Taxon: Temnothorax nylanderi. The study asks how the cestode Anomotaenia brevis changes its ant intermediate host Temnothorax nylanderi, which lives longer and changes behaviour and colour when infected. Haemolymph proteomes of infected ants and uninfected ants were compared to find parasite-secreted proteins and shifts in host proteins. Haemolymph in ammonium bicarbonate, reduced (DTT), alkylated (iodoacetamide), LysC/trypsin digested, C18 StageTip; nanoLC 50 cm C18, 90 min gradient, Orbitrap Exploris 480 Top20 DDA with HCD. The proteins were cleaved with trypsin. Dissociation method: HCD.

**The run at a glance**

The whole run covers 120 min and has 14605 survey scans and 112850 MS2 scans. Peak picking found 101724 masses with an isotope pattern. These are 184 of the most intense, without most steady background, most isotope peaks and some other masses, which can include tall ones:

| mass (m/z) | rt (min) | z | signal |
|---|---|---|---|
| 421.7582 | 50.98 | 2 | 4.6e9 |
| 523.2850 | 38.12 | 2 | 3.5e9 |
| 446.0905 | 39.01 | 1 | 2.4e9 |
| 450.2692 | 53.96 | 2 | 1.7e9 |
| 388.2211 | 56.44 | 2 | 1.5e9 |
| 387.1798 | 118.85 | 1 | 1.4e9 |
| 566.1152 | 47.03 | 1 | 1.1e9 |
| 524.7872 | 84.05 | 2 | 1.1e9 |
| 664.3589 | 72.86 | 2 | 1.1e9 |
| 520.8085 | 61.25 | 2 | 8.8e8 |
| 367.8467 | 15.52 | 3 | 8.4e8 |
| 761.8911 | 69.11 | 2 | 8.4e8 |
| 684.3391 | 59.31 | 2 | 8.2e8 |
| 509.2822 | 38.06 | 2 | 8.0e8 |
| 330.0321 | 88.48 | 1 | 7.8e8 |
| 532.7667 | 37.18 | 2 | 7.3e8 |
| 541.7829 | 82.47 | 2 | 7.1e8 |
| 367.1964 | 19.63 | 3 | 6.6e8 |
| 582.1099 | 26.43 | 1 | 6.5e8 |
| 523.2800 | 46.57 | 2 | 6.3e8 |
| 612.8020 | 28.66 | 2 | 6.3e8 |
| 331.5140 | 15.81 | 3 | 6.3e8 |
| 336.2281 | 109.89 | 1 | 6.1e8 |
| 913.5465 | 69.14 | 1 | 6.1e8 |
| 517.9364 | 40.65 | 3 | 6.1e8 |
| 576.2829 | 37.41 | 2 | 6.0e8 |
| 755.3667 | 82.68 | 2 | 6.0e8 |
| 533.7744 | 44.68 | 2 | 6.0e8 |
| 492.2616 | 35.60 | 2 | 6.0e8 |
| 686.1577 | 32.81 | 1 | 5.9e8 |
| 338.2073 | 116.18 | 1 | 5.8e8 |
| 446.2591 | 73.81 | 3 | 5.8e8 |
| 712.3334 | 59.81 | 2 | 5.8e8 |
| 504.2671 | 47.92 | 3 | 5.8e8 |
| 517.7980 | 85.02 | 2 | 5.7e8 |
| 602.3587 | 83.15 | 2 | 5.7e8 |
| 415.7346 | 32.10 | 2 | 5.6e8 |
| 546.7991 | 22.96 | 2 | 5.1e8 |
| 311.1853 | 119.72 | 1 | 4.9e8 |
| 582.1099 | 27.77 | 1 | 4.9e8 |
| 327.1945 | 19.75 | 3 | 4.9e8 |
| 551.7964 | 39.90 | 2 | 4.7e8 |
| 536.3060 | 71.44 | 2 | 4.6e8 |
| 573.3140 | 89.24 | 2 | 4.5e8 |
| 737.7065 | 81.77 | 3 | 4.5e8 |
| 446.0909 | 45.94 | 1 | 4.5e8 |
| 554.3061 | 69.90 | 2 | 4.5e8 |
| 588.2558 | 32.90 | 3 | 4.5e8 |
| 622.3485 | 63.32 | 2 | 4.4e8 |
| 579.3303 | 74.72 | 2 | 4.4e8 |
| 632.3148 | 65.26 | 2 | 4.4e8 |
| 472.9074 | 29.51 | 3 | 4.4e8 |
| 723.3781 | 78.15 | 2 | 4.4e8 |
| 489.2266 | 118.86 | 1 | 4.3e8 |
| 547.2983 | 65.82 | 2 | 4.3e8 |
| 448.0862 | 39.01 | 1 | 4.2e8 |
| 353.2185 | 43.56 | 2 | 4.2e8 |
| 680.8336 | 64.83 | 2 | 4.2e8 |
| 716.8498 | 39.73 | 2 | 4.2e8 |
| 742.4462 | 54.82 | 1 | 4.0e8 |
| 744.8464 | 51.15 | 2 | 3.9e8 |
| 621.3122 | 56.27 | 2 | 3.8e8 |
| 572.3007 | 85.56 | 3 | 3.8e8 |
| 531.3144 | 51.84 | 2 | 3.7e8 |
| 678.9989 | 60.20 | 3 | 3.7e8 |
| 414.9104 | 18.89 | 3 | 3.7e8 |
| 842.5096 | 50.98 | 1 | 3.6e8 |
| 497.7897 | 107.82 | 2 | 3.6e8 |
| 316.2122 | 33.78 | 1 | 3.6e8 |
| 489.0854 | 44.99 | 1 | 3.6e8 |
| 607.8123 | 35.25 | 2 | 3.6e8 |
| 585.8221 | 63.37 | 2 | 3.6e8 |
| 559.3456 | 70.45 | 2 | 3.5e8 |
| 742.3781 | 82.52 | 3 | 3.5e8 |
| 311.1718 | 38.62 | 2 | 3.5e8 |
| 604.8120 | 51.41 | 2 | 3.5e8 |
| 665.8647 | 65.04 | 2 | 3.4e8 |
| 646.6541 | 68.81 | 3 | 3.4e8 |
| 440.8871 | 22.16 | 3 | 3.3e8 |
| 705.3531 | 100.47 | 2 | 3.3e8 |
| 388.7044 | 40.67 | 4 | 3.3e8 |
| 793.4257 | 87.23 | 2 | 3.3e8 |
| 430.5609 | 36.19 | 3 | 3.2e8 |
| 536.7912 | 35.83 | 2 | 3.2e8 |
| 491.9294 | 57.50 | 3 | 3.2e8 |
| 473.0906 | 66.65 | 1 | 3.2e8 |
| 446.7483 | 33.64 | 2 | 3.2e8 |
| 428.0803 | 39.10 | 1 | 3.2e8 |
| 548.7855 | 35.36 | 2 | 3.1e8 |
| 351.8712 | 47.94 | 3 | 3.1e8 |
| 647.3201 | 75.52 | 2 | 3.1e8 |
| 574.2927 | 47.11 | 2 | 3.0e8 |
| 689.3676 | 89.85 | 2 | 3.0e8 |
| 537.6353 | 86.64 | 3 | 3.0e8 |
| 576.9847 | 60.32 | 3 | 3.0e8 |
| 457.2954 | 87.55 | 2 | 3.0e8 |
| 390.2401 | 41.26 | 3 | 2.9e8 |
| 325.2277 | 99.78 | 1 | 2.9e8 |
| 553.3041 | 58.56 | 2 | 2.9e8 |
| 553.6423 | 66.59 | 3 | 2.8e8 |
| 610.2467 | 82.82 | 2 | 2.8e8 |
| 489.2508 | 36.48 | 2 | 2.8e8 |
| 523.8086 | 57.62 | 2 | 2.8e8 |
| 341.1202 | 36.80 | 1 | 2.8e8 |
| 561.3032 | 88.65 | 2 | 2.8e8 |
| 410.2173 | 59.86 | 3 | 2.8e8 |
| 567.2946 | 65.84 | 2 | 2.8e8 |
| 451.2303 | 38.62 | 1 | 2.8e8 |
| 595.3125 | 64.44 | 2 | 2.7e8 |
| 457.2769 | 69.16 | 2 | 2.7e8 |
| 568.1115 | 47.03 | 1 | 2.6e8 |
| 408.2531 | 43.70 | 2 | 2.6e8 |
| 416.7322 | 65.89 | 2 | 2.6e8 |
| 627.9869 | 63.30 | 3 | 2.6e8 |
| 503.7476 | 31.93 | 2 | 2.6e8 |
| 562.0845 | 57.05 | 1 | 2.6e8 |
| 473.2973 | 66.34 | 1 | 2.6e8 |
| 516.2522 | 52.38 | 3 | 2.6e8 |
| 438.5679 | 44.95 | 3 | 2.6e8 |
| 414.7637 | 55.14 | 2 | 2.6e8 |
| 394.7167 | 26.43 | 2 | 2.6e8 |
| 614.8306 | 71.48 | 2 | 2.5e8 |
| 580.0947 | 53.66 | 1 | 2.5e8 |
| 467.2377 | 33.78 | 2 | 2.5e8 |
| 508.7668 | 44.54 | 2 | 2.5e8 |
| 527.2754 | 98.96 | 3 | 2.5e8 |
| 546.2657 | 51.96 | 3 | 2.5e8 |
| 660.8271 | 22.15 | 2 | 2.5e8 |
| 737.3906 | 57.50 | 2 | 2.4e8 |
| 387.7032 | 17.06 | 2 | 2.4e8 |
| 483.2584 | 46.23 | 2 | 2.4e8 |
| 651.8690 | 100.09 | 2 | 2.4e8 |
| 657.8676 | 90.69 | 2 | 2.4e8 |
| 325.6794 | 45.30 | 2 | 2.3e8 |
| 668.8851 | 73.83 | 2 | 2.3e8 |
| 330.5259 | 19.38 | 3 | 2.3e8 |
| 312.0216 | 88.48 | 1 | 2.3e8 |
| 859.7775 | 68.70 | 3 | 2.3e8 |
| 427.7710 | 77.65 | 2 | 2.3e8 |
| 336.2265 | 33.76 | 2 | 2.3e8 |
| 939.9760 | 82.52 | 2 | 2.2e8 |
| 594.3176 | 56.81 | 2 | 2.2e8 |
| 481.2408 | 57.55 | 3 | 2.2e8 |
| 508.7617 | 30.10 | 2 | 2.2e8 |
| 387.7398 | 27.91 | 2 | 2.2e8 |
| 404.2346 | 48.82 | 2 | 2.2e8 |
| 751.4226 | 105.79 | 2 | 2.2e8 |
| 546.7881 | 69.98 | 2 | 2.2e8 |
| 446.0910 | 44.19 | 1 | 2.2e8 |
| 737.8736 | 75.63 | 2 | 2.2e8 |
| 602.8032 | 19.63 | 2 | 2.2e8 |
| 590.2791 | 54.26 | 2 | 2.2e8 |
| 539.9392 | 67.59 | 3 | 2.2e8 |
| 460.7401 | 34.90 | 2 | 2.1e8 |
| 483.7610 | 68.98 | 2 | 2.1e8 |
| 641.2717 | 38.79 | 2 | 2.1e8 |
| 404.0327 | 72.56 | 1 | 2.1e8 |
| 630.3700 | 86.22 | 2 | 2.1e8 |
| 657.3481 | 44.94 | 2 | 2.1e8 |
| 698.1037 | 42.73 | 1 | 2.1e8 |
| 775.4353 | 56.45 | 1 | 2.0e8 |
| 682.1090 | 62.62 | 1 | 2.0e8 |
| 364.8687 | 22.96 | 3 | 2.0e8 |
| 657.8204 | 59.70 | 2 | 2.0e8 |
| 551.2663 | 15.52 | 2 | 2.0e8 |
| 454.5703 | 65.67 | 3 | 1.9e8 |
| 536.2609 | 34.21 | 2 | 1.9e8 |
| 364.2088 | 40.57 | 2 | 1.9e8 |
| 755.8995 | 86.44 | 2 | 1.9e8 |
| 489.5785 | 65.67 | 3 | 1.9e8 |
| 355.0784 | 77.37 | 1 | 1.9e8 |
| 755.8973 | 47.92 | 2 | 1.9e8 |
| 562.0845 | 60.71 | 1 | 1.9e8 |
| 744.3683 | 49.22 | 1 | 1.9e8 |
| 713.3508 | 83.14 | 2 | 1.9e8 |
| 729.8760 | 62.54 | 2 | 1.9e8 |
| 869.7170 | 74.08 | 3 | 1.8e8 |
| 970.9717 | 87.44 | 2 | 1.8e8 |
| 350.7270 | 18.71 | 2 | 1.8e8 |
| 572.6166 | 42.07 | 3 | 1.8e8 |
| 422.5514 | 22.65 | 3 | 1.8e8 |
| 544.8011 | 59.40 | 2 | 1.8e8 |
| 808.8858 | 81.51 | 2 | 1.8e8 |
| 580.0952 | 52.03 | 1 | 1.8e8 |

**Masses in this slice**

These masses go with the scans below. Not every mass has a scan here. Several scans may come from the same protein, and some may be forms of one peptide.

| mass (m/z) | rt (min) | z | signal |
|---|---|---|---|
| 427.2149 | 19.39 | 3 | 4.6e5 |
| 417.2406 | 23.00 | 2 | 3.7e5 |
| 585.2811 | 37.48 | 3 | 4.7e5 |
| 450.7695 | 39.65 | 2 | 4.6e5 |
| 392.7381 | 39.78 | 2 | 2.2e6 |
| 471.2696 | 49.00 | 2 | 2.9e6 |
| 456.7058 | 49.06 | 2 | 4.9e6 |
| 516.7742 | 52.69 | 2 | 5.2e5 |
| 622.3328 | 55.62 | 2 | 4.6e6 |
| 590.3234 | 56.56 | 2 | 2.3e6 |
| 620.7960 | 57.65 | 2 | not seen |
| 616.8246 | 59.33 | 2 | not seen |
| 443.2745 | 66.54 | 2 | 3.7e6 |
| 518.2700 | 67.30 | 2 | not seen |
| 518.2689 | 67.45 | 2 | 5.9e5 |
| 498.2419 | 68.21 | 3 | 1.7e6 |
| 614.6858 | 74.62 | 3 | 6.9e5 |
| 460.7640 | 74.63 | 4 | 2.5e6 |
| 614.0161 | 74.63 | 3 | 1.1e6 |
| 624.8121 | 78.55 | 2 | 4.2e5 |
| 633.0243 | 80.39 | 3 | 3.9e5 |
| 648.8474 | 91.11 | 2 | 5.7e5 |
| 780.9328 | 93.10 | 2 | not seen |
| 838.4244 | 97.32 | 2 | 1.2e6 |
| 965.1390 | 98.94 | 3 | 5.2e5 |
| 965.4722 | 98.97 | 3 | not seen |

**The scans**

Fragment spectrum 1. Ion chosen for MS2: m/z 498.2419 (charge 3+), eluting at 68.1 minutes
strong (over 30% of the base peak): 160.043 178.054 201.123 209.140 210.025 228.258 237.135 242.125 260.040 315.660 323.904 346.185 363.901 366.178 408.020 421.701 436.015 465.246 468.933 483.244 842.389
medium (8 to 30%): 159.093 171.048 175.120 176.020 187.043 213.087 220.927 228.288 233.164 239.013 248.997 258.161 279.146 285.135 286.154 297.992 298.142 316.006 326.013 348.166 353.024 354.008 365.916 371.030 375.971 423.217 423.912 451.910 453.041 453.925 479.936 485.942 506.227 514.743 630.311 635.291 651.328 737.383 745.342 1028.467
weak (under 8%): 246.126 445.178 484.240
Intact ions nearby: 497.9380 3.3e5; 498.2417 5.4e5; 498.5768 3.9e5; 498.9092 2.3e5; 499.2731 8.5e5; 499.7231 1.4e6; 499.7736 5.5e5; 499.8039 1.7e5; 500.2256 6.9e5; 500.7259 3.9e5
Top hit: DIHVWPDFHGNR (near certain, 99%)
From: FGGY carbohydrate kinase domain-containing protein (LOC112463114, A0A6J1QT63, Temnothorax curvispinosus)
Assigned peaks: [(175.120, "y_1"), (346.185, "y_3"), (483.244, "y_4"), (242.125, "y_4^2"), (630.311, "y_5"), (315.660, "y_5^2"), (745.342, "y_6"), (842.389, "y_7"), (421.701, "y_7^2"), (1028.467, "y_8"), (514.743, "y_8^2"), (366.178, "b_3"), (465.246, "b_4"), (651.328, "b_5"), (506.227, "y_8-NH3^2"), (348.166, "b_3-H2O"), (201.123, "a_2"), (423.217, "int(HVW)"), (159.093, "immonium W")]

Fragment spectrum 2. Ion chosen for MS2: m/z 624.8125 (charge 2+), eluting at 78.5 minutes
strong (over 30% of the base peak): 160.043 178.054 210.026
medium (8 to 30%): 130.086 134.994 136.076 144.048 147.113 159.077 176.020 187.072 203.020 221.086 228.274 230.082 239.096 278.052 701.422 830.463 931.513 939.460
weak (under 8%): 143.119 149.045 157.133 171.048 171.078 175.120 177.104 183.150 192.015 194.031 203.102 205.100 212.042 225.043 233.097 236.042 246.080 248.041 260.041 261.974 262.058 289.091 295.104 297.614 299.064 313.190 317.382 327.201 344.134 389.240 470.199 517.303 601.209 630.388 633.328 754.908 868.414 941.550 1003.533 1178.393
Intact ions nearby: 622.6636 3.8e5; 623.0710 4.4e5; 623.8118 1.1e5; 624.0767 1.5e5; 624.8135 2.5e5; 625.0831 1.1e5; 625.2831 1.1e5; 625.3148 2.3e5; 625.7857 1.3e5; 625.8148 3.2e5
Top hit: DAMTEALQLEK (near certain, 99%)
From: Ferritin (LOC112454435, A0A6J1PPE9, Temnothorax curvispinosus)
Assigned peaks: [(147.113, "y_1"), (389.240, "y_3"), (517.303, "y_4"), (630.388, "y_5"), (701.422, "y_6"), (830.463, "y_7"), (931.513, "y_8"), (187.072, "b_2"), (130.086, "y_1-NH3"), (159.077, "a_2")]

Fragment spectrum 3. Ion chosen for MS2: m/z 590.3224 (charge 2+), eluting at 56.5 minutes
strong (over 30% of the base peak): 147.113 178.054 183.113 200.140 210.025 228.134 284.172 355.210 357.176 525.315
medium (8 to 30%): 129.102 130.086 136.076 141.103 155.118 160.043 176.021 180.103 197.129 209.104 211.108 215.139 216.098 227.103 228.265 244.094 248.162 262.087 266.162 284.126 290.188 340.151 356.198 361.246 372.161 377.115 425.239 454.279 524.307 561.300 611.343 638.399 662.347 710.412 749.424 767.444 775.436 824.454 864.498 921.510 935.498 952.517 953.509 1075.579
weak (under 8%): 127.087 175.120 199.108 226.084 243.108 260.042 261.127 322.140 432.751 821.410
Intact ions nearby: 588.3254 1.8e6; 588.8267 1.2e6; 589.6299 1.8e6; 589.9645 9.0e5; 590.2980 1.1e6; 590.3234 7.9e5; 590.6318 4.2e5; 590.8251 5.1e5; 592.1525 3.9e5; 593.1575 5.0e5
Top hit: NLQNVSYLTK (near certain, 99%)
From: FGGY carbohydrate kinase domain-containing protein (LOC112463114, A0A6J1QT63, Temnothorax curvispinosus)
Assigned peaks: [(147.113, "y_1"), (248.162, "y_2"), (361.246, "y_3"), (524.307, "y_4"), (611.343, "y_5"), (710.412, "y_6"), (824.454, "y_7"), (952.517, "y_8"), (228.134, "b_2"), (356.198, "b_3"), (129.102, "y_1-H2O"), (130.086, "y_1-NH3"), (935.498, "y_8-NH3"), (211.108, "b_2-NH3"), (200.140, "a_2"), (136.076, "immonium Y")]
Further peaks fit a co-eluting peptide: LNEIM[+15.9949]NDGPELAVAHK [z=3] - y_2 284.172, y_3 355.210, b_3 357.176, y_4 454.279, y_5 525.315, y_6 638.399, y_7 767.444, y_8 864.498

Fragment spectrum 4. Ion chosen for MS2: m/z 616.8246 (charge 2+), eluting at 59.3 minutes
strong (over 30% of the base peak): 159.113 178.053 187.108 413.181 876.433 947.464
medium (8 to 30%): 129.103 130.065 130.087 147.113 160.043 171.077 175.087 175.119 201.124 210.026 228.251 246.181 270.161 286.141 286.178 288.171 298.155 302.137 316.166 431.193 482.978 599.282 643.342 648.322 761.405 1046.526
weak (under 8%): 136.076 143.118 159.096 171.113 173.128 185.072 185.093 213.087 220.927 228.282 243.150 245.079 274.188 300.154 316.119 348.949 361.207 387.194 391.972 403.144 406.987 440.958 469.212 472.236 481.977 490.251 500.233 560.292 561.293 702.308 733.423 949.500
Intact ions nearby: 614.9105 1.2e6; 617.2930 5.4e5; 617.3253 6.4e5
Top hit: SVVADISAEDVK (near certain, 99%)
From: FGGY carbohydrate kinase domain-containing protein (LOC112463114, A0A6J1QT63, Temnothorax curvispinosus)
Assigned peaks: [(147.113, "y_1"), (246.181, "y_2"), (361.207, "y_3"), (490.251, "y_4"), (561.293, "y_5"), (648.322, "y_6"), (761.405, "y_7"), (876.433, "y_8"), (947.464, "y_9"), (1046.526, "y_10"), (187.108, "b_2"), (286.178, "b_3"), (472.236, "b_5"), (129.103, "y_1-H2O"), (130.087, "y_1-NH3"), (159.113, "a_2"), (143.118, "int(VA-CO)"), (171.113, "int(VA)"), (173.128, "int(IS-CO)"), (201.124, "int(IS)"), (245.079, "int(ED)"), (286.141, "int(VAD)"), (300.154, "int(ADI)"), (403.144, "int(SAED)")]

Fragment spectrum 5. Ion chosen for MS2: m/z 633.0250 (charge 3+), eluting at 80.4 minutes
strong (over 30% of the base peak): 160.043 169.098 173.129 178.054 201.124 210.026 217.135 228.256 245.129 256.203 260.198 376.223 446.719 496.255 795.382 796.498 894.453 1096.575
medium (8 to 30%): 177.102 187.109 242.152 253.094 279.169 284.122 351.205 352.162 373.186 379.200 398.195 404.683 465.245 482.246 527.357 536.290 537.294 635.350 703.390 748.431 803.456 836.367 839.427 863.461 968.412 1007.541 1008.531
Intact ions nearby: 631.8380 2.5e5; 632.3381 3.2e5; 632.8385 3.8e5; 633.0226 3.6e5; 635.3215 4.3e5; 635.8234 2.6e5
Top hit: LLDH[+57.0215]VIDTHPATPGILK (long shot, 20%); else [+57.0215]-LLDHVIDTHPATPGILK (long shot, 15%); else other (likely, 65%)
The site of the modification is ambiguous.
From: FGGY carbohydrate kinase domain-containing protein (LOC112463114, A0A6J1QT63, Temnothorax curvispinosus), if the peptide is right
Assigned peaks (best match): [(260.198, "y_2"), (527.357, "y_5"), (796.498, "y_8"), (536.290, "b_4"), (635.350, "b_5"), (748.431, "b_6"), (863.461, "b_7")]

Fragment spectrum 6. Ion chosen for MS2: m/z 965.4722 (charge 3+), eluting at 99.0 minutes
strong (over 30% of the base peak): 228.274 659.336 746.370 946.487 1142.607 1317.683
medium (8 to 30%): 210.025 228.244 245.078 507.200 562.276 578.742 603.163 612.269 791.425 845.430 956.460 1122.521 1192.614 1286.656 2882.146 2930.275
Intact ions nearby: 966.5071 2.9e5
Top hit: GIGFDATC[+57.0215]SLVAVDEAGSPVTVSPTGQEK selected as M+2 (very likely, 90%)
From: FGGY carbohydrate kinase domain-containing protein (LOC112463114, A0A6J1QT63, Temnothorax curvispinosus)
Assigned peaks: [(562.276, "y_5"), (659.336, "y_6"), (746.370, "y_7"), (845.430, "y_8"), (946.487, "y_9"), (1142.607, "y_11"), (1286.656, "y_13"), (245.078, "int(DE)")]

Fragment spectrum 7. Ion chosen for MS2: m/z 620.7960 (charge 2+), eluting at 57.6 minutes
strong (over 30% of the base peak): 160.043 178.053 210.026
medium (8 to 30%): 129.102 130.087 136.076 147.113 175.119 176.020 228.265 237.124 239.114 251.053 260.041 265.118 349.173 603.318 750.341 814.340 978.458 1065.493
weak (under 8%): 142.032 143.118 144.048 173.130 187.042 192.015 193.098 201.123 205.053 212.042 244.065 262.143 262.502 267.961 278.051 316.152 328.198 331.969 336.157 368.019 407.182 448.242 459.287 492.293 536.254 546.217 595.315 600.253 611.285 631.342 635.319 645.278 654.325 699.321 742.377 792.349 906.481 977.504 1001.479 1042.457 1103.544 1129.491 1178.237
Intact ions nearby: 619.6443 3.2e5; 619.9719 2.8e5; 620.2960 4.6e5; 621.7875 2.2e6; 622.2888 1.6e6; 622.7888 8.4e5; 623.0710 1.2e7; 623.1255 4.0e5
Top hit: HTC[+57.0215]FVFVSDK selected as M+1 (near certain, 99%)
From: PTB domain-containing engulfment adapter protein 1-like (LOC112458485, A0A6J1QAR2, Temnothorax curvispinosus)
Assigned peaks: [(147.113, "y_1"), (262.143, "y_2"), (349.173, "y_3"), (448.242, "y_4"), (595.315, "y_5"), (1001.479, "y_8"), (239.114, "b_2"), (546.217, "b_4"), (645.278, "b_5"), (792.349, "b_6"), (978.458, "b_8"), (129.102, "y_1-H2O"), (130.087, "y_1-NH3"), (611.285, "prec-H2O^2")]

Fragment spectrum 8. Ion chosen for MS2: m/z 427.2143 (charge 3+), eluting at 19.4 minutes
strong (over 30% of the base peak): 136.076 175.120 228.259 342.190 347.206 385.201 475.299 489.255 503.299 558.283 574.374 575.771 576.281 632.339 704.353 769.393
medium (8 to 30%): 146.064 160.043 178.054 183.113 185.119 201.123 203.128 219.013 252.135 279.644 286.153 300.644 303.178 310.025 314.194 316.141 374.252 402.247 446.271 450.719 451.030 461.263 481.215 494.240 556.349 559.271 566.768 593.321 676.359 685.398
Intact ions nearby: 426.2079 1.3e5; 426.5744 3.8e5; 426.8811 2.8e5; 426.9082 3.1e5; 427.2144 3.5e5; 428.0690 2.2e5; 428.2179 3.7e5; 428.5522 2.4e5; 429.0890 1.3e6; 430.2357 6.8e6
Top hit: KYSMHETVQR selected as M+1 (near certain, 99%)
From: FGGY carbohydrate kinase domain-containing protein (LOC112463114, A0A6J1QT63, Temnothorax curvispinosus)
Assigned peaks: [(175.120, "y_1"), (303.178, "y_2"), (402.247, "y_3"), (503.299, "y_4"), (632.339, "y_5"), (769.393, "y_6"), (385.201, "y_6^2"), (450.719, "y_7^2"), (494.240, "y_8^2"), (575.771, "y_9^2"), (286.153, "y_2-NH3"), (566.768, "y_9-H2O^2"), (136.076, "immonium Y")]

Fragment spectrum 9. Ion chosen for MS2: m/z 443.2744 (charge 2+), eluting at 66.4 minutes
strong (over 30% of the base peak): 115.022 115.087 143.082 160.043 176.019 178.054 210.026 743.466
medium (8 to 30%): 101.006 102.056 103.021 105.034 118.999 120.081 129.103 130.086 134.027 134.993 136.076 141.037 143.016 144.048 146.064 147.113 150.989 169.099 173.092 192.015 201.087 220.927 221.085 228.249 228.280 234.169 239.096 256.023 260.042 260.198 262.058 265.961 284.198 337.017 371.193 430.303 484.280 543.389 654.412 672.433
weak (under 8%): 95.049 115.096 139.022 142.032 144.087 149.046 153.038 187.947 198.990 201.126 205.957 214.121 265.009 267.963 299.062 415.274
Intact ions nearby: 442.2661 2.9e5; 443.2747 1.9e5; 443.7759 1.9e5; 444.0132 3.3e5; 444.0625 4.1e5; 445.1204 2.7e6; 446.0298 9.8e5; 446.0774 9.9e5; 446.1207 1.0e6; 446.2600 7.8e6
Top hit: AAAELGLLK (near certain, 99%)
From: FGGY carbohydrate kinase domain-containing protein (LOC112463114, A0A6J1QT63, Temnothorax curvispinosus)
Assigned peaks: [(147.113, "y_1"), (260.198, "y_2"), (430.303, "y_4"), (543.389, "y_5"), (672.433, "y_6"), (743.466, "y_7"), (143.082, "b_2"), (214.121, "b_3"), (129.103, "y_1-H2O"), (130.086, "y_1-NH3"), (115.087, "a_2"), (284.198, "int(LGL)"), (371.193, "int(AELG)"), (102.056, "immonium E")]

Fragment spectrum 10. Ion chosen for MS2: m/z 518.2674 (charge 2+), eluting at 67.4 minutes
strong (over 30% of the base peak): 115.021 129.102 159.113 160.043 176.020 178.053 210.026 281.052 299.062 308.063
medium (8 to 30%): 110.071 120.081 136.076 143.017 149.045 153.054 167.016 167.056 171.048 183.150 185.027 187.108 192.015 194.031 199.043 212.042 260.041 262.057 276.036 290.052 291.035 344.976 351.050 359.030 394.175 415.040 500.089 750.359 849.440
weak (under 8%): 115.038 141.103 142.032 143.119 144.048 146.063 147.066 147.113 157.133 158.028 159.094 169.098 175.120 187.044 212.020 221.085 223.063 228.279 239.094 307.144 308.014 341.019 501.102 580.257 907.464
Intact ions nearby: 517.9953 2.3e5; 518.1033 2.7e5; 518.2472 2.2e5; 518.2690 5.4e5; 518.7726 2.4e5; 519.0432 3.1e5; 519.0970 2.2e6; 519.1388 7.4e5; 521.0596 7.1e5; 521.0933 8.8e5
Top hit: SVVGIWSC[+57.0215]K (very likely, 90%)
From: 60S ribosomal protein L37a (LOC112461081, A0A6J1QLL4, Temnothorax curvispinosus)
Assigned peaks: [(147.113, "y_1"), (307.144, "y_2"), (394.175, "y_3"), (580.257, "y_4"), (750.359, "y_6"), (849.440, "y_7"), (187.108, "b_2"), (129.102, "y_1-H2O"), (169.098, "b_2-H2O"), (159.113, "a_2"), (159.094, "immonium W")]

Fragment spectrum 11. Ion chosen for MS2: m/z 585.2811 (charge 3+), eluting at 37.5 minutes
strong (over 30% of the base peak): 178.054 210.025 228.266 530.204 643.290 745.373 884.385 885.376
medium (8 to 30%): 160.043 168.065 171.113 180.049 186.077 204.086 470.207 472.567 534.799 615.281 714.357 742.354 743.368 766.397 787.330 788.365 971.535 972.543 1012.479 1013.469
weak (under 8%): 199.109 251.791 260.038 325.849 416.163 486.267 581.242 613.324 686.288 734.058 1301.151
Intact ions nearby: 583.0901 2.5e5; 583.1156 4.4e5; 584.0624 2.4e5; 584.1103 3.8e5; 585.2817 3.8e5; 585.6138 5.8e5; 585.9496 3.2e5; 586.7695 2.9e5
Top hit: M[+15.9949]AGS[-18.0106]ANIVKPTSEC[+57.0215]YK (likely, 80%); else other (long shot, 20%)
From: FGGY carbohydrate kinase domain-containing protein (LOC112463114, A0A6J1QT63, Temnothorax curvispinosus), if the peptide is right
Assigned peaks: [(470.207, "y_3"), (686.288, "y_5"), (787.330, "y_6"), (884.385, "y_7"), (1012.479, "y_8"), (416.163, "b_5"), (530.204, "b_6"), (643.290, "b_7"), (742.354, "b_8"), (581.242, "y_4-H2O")]

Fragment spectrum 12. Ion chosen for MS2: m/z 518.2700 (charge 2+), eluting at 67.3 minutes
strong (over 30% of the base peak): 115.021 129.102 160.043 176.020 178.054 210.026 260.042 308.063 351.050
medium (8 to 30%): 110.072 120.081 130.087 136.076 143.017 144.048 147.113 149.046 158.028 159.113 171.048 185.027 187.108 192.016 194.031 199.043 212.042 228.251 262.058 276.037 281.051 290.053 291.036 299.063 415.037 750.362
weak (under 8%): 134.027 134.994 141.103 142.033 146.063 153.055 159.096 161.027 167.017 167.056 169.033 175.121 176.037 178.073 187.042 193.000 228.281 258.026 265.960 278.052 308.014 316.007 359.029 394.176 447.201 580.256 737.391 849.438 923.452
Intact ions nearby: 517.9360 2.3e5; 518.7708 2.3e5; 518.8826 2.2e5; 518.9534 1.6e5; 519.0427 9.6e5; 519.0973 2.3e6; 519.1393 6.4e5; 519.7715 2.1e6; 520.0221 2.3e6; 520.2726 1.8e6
The same precursor as scan 10 and at about the same time. The peaks in common include that scan's b_2, y_1, y_3, y_4, y_6 and y_7.
Top hit: SVVGIWSC[+57.0215]K (very likely, 90%)
From: 60S ribosomal protein L37a (LOC112461081, A0A6J1QLL4, Temnothorax curvispinosus)
Assigned peaks: [(147.113, "y_1"), (394.176, "y_3"), (580.256, "y_4"), (750.362, "y_6"), (849.438, "y_7"), (187.108, "b_2"), (129.102, "y_1-H2O"), (130.087, "y_1-NH3"), (159.113, "a_2")]

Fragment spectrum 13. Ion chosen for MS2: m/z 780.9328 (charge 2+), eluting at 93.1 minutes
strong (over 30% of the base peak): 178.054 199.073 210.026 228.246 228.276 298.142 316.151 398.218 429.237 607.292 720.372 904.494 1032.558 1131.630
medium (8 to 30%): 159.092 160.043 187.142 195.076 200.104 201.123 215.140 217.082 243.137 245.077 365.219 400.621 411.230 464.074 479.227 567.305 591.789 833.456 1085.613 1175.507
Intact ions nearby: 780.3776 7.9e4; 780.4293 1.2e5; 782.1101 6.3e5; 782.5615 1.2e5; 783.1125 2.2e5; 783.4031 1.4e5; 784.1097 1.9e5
Top hit: ESVLVGAAILGAC[+57.0215]ATK selected as M+1 (near certain, 99%)
From: FGGY carbohydrate kinase domain-containing protein (LOC112463114, A0A6J1QT63, Temnothorax curvispinosus)
Assigned peaks: [(479.227, "y_4"), (607.292, "y_6"), (720.372, "y_7"), (833.456, "y_8"), (904.494, "y_9"), (1032.558, "y_11"), (1131.630, "y_12"), (217.082, "b_2"), (316.151, "b_3"), (429.237, "b_4"), (199.073, "b_2-H2O"), (298.142, "b_3-H2O"), (411.230, "b_4-H2O"), (567.305, "b_6-H2O"), (200.104, "int(GAA)")]

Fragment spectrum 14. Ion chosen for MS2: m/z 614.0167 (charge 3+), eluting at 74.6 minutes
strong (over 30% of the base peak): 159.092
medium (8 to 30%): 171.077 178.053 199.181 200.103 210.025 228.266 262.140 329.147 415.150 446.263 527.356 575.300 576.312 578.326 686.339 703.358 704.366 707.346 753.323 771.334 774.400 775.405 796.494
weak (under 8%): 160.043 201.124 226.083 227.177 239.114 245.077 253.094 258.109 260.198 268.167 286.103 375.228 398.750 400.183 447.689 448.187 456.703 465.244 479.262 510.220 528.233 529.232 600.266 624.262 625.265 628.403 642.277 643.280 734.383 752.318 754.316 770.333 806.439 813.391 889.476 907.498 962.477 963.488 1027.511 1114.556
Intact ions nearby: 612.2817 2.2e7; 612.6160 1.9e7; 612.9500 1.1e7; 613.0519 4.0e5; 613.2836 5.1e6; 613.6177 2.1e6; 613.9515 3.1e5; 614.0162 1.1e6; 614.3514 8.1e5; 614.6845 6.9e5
Top hit: LLDHVIDTHPATPGILK (near certain, 99%)
From: FGGY carbohydrate kinase domain-containing protein (LOC112463114, A0A6J1QT63, Temnothorax curvispinosus)
Assigned peaks: [(260.198, "y_2"), (527.356, "y_5"), (628.403, "y_6"), (796.494, "y_8"), (398.750, "y_8^2"), (227.177, "b_2"), (479.262, "b_4"), (578.326, "b_5"), (806.439, "b_7"), (907.498, "b_8"), (734.383, "b_14^2"), (889.476, "b_8-H2O"), (199.181, "a_2")]

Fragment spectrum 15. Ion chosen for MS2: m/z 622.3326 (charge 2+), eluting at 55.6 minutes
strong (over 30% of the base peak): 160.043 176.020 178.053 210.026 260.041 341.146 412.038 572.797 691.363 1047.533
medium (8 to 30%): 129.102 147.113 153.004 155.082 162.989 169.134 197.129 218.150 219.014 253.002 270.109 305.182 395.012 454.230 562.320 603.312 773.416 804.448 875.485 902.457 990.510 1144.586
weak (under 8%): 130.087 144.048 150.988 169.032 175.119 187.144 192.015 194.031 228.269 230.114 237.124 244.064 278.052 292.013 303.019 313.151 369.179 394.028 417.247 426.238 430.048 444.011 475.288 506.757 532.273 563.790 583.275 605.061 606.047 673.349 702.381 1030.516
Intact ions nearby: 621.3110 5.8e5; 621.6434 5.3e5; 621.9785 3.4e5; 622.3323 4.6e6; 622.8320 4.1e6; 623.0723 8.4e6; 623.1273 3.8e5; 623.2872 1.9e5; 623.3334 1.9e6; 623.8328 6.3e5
Top hit: VPGDAIESGLSAK (near certain, 99%)
From: FGGY carbohydrate kinase domain-containing protein (LOC112463114, A0A6J1QT63, Temnothorax curvispinosus)
Assigned peaks: [(147.113, "y_1"), (218.150, "y_2"), (305.182, "y_3"), (475.288, "y_5"), (562.320, "y_6"), (691.363, "y_7"), (804.448, "y_8"), (875.485, "y_9"), (990.510, "y_10"), (1047.533, "y_11"), (1144.586, "y_12"), (572.797, "y_12^2"), (197.129, "b_2"), (369.179, "b_4"), (129.102, "y_1-H2O"), (130.087, "y_1-NH3"), (673.349, "y_7-H2O"), (563.790, "y_12-H2O^2"), (169.134, "a_2"), (270.109, "int(PGD)"), (341.146, "int(PGDA)"), (454.230, "int(PGDAI)"), (583.275, "int(PGDAIE)")]
Further peaks fit a co-eluting peptide: LTQEAVADLER [z=2] - y_1 175.119, y_3 417.247, y_4 532.273, y_5 603.312, y_6 702.381, y_7 773.416, y_8 902.457, y_9 1030.516

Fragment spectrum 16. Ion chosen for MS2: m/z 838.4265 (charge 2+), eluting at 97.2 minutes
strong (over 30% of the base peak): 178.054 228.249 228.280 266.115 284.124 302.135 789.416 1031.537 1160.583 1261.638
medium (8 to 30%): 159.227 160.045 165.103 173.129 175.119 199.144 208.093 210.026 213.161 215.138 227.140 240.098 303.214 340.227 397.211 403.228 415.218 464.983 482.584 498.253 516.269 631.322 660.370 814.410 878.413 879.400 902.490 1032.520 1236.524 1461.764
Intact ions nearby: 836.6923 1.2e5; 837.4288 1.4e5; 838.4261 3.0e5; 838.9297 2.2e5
Top hit: [+42.0106]-ATSITEEIEEIDRK (near certain, 99%)
From: eIF-4F 25 kDa subunit (LOC112464186, A0A6J1QY54, Temnothorax curvispinosus)
Assigned peaks: [(303.214, "y_2"), (660.370, "y_5"), (789.416, "y_6"), (902.490, "y_7"), (1031.537, "y_8"), (1160.583, "y_9"), (1261.638, "y_10"), (631.322, "y_10^2"), (1461.764, "y_12"), (302.135, "b_3"), (415.218, "b_4"), (516.269, "b_5"), (284.124, "b_3-H2O"), (397.211, "b_4-H2O"), (498.253, "b_5-H2O"), (215.138, "int(IT)")]

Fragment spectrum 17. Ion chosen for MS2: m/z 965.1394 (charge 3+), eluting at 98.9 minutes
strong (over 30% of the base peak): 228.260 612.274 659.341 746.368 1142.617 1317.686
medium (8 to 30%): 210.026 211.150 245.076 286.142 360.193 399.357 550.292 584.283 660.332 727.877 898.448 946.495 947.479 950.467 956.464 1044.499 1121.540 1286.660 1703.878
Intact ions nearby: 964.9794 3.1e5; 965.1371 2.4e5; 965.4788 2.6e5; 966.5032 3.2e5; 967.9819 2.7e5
Top hit: GIGFDATC[+57.0215]SLVAVDEAGSPVTVSPTGQEK selected as M+1 (toss-up, 60%); else other (toss-up, 40%)
From: FGGY carbohydrate kinase domain-containing protein (LOC112463114, A0A6J1QT63, Temnothorax curvispinosus), if the peptide is right
Assigned peaks: [(659.341, "y_6"), (746.368, "y_7"), (946.495, "y_9"), (1142.617, "y_11"), (1286.660, "y_13"), (1121.540, "b_11"), (286.142, "int(AVD)")]

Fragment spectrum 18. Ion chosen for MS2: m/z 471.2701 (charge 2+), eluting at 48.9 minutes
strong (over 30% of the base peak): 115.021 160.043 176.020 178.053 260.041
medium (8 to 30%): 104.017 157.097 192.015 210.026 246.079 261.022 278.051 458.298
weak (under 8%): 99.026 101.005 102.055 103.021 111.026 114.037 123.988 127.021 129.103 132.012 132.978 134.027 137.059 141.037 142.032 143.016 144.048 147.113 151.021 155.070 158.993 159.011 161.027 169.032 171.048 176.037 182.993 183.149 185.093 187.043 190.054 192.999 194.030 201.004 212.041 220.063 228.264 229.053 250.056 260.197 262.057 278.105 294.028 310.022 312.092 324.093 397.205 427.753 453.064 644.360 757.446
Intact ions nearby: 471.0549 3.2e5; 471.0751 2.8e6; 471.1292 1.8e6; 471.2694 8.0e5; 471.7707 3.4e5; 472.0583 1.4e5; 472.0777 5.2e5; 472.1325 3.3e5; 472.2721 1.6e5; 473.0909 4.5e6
Top hit: SPLADPTLK (very likely, 90%)
From: FGGY carbohydrate kinase domain-containing protein (LOC112463114, A0A6J1QT63, Temnothorax curvispinosus)
Assigned peaks: [(147.113, "y_1"), (260.197, "y_2"), (458.298, "y_4"), (644.360, "y_6"), (757.446, "y_7"), (427.753, "y_8^2"), (185.093, "b_2"), (129.103, "y_1-H2O"), (157.097, "a_2")]

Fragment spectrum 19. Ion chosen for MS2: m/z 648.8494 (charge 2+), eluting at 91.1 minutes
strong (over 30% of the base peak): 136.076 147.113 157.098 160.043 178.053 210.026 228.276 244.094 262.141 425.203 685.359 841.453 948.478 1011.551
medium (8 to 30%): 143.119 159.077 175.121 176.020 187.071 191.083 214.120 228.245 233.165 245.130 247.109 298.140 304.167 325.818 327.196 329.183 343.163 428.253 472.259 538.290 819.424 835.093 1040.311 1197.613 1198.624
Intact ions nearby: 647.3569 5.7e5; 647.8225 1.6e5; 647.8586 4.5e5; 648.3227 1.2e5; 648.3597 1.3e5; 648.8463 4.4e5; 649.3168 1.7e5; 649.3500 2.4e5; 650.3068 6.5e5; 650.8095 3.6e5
Top hit: VGEGLGVFIYDK (near certain, 99%)
From: Ferritin (LOC112454435, A0A6J1PPE9, Temnothorax curvispinosus)
Assigned peaks: [(147.113, "y_1"), (262.141, "y_2"), (425.203, "y_3"), (538.290, "y_4"), (685.359, "y_5"), (841.453, "y_7"), (1011.551, "y_9"), (1197.613, "y_11"), (157.098, "b_2"), (343.163, "b_4"), (159.077, "int(GE-CO)"), (187.071, "int(GE)"), (244.094, "int(GEG)"), (304.167, "int(GVF)"), (136.076, "immonium Y"), (1198.624, "y_11 isotope")]

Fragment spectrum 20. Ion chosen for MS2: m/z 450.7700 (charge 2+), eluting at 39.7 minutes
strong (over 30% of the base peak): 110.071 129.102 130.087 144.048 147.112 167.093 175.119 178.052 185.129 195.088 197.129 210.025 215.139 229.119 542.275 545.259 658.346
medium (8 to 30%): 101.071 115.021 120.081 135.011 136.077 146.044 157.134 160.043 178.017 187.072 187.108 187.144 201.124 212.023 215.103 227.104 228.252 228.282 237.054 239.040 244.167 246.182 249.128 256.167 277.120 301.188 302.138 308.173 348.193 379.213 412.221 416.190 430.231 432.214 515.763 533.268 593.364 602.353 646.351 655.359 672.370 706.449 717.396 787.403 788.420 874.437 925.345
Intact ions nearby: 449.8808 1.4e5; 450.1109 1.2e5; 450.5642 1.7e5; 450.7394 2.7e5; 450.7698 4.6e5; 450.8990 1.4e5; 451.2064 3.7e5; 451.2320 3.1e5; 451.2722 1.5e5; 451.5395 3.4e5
Top hit: GHIAYLVK (near certain, 99%)
From: PTB domain-containing engulfment adapter protein 1-like (LOC112458485, A0A6J1QAR2, Temnothorax curvispinosus)
Assigned peaks: [(147.112, "y_1"), (246.182, "y_2"), (593.364, "y_5"), (706.449, "y_6"), (195.088, "b_2"), (308.173, "b_3"), (379.213, "b_4"), (542.275, "b_5"), (655.359, "b_6"), (129.102, "y_1-H2O"), (130.087, "y_1-NH3"), (167.093, "a_2"), (348.193, "int(IAY)"), (110.071, "immonium H"), (136.077, "immonium Y")]

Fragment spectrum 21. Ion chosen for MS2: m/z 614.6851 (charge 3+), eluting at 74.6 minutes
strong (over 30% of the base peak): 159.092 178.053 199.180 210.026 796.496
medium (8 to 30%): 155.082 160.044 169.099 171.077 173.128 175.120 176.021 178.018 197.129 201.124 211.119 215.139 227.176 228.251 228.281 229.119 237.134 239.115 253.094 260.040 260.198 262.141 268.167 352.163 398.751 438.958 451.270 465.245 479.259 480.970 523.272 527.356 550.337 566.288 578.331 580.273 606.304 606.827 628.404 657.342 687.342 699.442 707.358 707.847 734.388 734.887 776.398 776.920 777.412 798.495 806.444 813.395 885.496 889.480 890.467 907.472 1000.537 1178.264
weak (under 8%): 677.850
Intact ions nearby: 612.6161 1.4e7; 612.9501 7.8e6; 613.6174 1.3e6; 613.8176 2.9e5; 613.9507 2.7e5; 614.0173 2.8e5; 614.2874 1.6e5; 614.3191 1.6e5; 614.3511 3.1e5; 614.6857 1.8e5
Top hit: LLDHVIDTHPATPGILK selected as M+2 (near certain, 99%)
From: FGGY carbohydrate kinase domain-containing protein (LOC112463114, A0A6J1QT63, Temnothorax curvispinosus)
Assigned peaks: [(260.198, "y_2"), (527.356, "y_5"), (628.404, "y_6"), (699.442, "y_7"), (796.496, "y_8"), (398.751, "y_8^2"), (227.176, "b_2"), (479.259, "b_4"), (578.331, "b_5"), (806.444, "b_7"), (606.827, "b_11^2"), (657.342, "b_12^2"), (734.388, "b_14^2"), (889.480, "b_8-H2O"), (199.180, "a_2"), (451.270, "a_4"), (550.337, "a_5"), (268.167, "int(PGI)"), (352.163, "int(DHV)"), (465.245, "int(LDHV)"), (734.887, "b_14^2 isotope")]

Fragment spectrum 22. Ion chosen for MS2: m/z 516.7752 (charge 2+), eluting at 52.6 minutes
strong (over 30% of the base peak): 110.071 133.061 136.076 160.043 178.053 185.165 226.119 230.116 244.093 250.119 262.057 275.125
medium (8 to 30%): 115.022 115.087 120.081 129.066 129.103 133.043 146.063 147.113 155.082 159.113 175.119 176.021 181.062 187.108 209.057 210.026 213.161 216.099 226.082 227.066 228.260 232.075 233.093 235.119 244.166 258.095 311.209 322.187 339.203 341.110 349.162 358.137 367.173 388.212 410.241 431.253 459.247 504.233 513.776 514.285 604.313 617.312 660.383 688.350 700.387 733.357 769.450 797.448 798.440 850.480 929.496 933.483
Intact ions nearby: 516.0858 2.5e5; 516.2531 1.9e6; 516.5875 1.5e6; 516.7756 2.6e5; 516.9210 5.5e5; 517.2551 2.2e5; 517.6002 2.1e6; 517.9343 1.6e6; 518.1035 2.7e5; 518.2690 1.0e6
Top hit: VSLEMQTPK (very likely, 90%)
From: FGGY carbohydrate kinase domain-containing protein (LOC112463114, A0A6J1QT63, Temnothorax curvispinosus)
Assigned peaks: [(147.113, "y_1"), (244.166, "y_2"), (604.313, "y_5"), (733.357, "y_6"), (933.483, "y_8"), (187.108, "b_2"), (129.103, "y_1-H2O"), (159.113, "a_2")]

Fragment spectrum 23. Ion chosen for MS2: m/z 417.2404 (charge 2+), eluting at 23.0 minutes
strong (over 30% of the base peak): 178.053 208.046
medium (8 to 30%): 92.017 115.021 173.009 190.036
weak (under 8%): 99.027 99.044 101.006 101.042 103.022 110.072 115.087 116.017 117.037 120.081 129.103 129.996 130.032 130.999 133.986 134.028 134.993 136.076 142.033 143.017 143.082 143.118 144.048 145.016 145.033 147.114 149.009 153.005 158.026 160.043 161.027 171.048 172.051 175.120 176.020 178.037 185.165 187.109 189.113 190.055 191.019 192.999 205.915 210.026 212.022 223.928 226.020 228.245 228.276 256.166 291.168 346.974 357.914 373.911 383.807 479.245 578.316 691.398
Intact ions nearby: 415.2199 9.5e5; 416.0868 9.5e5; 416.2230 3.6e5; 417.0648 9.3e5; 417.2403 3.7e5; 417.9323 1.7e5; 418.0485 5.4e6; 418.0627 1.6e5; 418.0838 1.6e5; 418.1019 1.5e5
Top hit: AALVTSSGK (very likely, 90%)
From: FGGY carbohydrate kinase domain-containing protein (LOC112463114, A0A6J1QT63, Temnothorax curvispinosus)
Assigned peaks: [(147.114, "y_1"), (291.168, "y_3"), (479.245, "y_5"), (578.316, "y_6"), (691.398, "y_7"), (143.082, "b_2"), (256.166, "b_3"), (129.103, "y_1-H2O"), (187.109, "y_2-NH3"), (115.087, "a_2")]

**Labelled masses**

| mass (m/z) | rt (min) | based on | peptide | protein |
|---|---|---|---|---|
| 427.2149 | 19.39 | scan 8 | KYSMHETVQR selected as M+1 | FGGY carbohydrate kinase domain-containing protein (A0A6J1QT63) |
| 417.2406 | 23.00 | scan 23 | AALVTSSGK | FGGY carbohydrate kinase domain-containing protein (A0A6J1QT63) |
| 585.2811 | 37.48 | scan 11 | M[+15.9949]AGS[-18.0106]ANIVKPTSEC[+57.0215]YK (uncertain) | FGGY carbohydrate kinase domain-containing protein (A0A6J1QT63), if the peptide is right |
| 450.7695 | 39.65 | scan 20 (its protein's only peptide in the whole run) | GHIAYLVK | PTB domain-containing engulfment adapter protein 1-like (A0A6J1QAR2) (rests on one peptide) |
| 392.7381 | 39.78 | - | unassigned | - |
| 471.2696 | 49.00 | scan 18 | SPLADPTLK | FGGY carbohydrate kinase domain-containing protein (A0A6J1QT63) |
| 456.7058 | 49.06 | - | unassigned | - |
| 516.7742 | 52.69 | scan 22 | VSLEMQTPK | FGGY carbohydrate kinase domain-containing protein (A0A6J1QT63) |
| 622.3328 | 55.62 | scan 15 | VPGDAIESGLSAK | FGGY carbohydrate kinase domain-containing protein (A0A6J1QT63) |
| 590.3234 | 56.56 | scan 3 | NLQNVSYLTK | FGGY carbohydrate kinase domain-containing protein (A0A6J1QT63) |
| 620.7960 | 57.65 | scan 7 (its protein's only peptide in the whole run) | HTC[+57.0215]FVFVSDK selected as M+1 | PTB domain-containing engulfment adapter protein 1-like (A0A6J1QAR2) (rests on one peptide) |
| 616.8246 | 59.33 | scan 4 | SVVADISAEDVK | FGGY carbohydrate kinase domain-containing protein (A0A6J1QT63) |
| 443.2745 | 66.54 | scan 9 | AAAELGLLK | FGGY carbohydrate kinase domain-containing protein (A0A6J1QT63) |
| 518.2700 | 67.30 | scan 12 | SVVGIWSC[+57.0215]K | 60S ribosomal protein L37a (A0A6J1QLL4) |
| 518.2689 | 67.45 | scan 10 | SVVGIWSC[+57.0215]K | 60S ribosomal protein L37a (A0A6J1QLL4) |
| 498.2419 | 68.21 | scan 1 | DIHVWPDFHGNR | FGGY carbohydrate kinase domain-containing protein (A0A6J1QT63) |
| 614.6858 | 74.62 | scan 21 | LLDHVIDTHPATPGILK selected as M+2 | FGGY carbohydrate kinase domain-containing protein (A0A6J1QT63) |
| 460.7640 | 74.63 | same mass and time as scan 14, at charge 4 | LLDHVIDTHPATPGILK | FGGY carbohydrate kinase domain-containing protein (A0A6J1QT63) |
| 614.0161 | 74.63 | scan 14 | LLDHVIDTHPATPGILK | FGGY carbohydrate kinase domain-containing protein (A0A6J1QT63) |
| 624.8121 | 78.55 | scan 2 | DAMTEALQLEK | Ferritin (A0A6J1PPE9) |
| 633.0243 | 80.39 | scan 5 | LLDH[+57.0215]VIDTHPATPGILK (only a guess) | FGGY carbohydrate kinase domain-containing protein (A0A6J1QT63), if the peptide is right |
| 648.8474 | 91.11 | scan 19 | VGEGLGVFIYDK | Ferritin (A0A6J1PPE9) |
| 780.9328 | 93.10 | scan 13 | ESVLVGAAILGAC[+57.0215]ATK selected as M+1 | FGGY carbohydrate kinase domain-containing protein (A0A6J1QT63) |
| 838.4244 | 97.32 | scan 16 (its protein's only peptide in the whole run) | [+42.0106]-ATSITEEIEEIDRK | eIF-4F 25 kDa subunit (A0A6J1QY54) (rests on one peptide) |
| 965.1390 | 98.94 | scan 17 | GIGFDATC[+57.0215]SLVAVDEAGSPVTVSPTGQEK selected as M+1 (uncertain) | FGGY carbohydrate kinase domain-containing protein (A0A6J1QT63), if the peptide is right |
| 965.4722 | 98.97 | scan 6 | GIGFDATC[+57.0215]SLVAVDEAGSPVTVSPTGQEK selected as M+2 | FGGY carbohydrate kinase domain-containing protein (A0A6J1QT63) |

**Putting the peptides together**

- Scans 1, 3, 4, 6, 8, 9, 13, 14, 15, 18, 21, 22 and 23: 12 peptides of FGGY carbohydrate kinase domain-containing protein (LOC112463114, A0A6J1QT63, Temnothorax curvispinosus). These scans cover residues 35-43, 79-119, 152-160, 243-264, 346-362, 386-416 and 494-519 of its 562 residues. Scans 5, 11 and 17 may belong here too.
- Scans 2 and 19: 2 peptides of Ferritin (LOC112454435, A0A6J1PPE9, Temnothorax curvispinosus). These scans cover residues 94-104 and 154-165 of its 169 residues.
- Scans 7 and 20: 2 peptides of PTB domain-containing engulfment adapter protein 1-like (LOC112458485, A0A6J1QAR2, Temnothorax curvispinosus). These scans cover residues 40-47 and 144-153 of its 459 residues.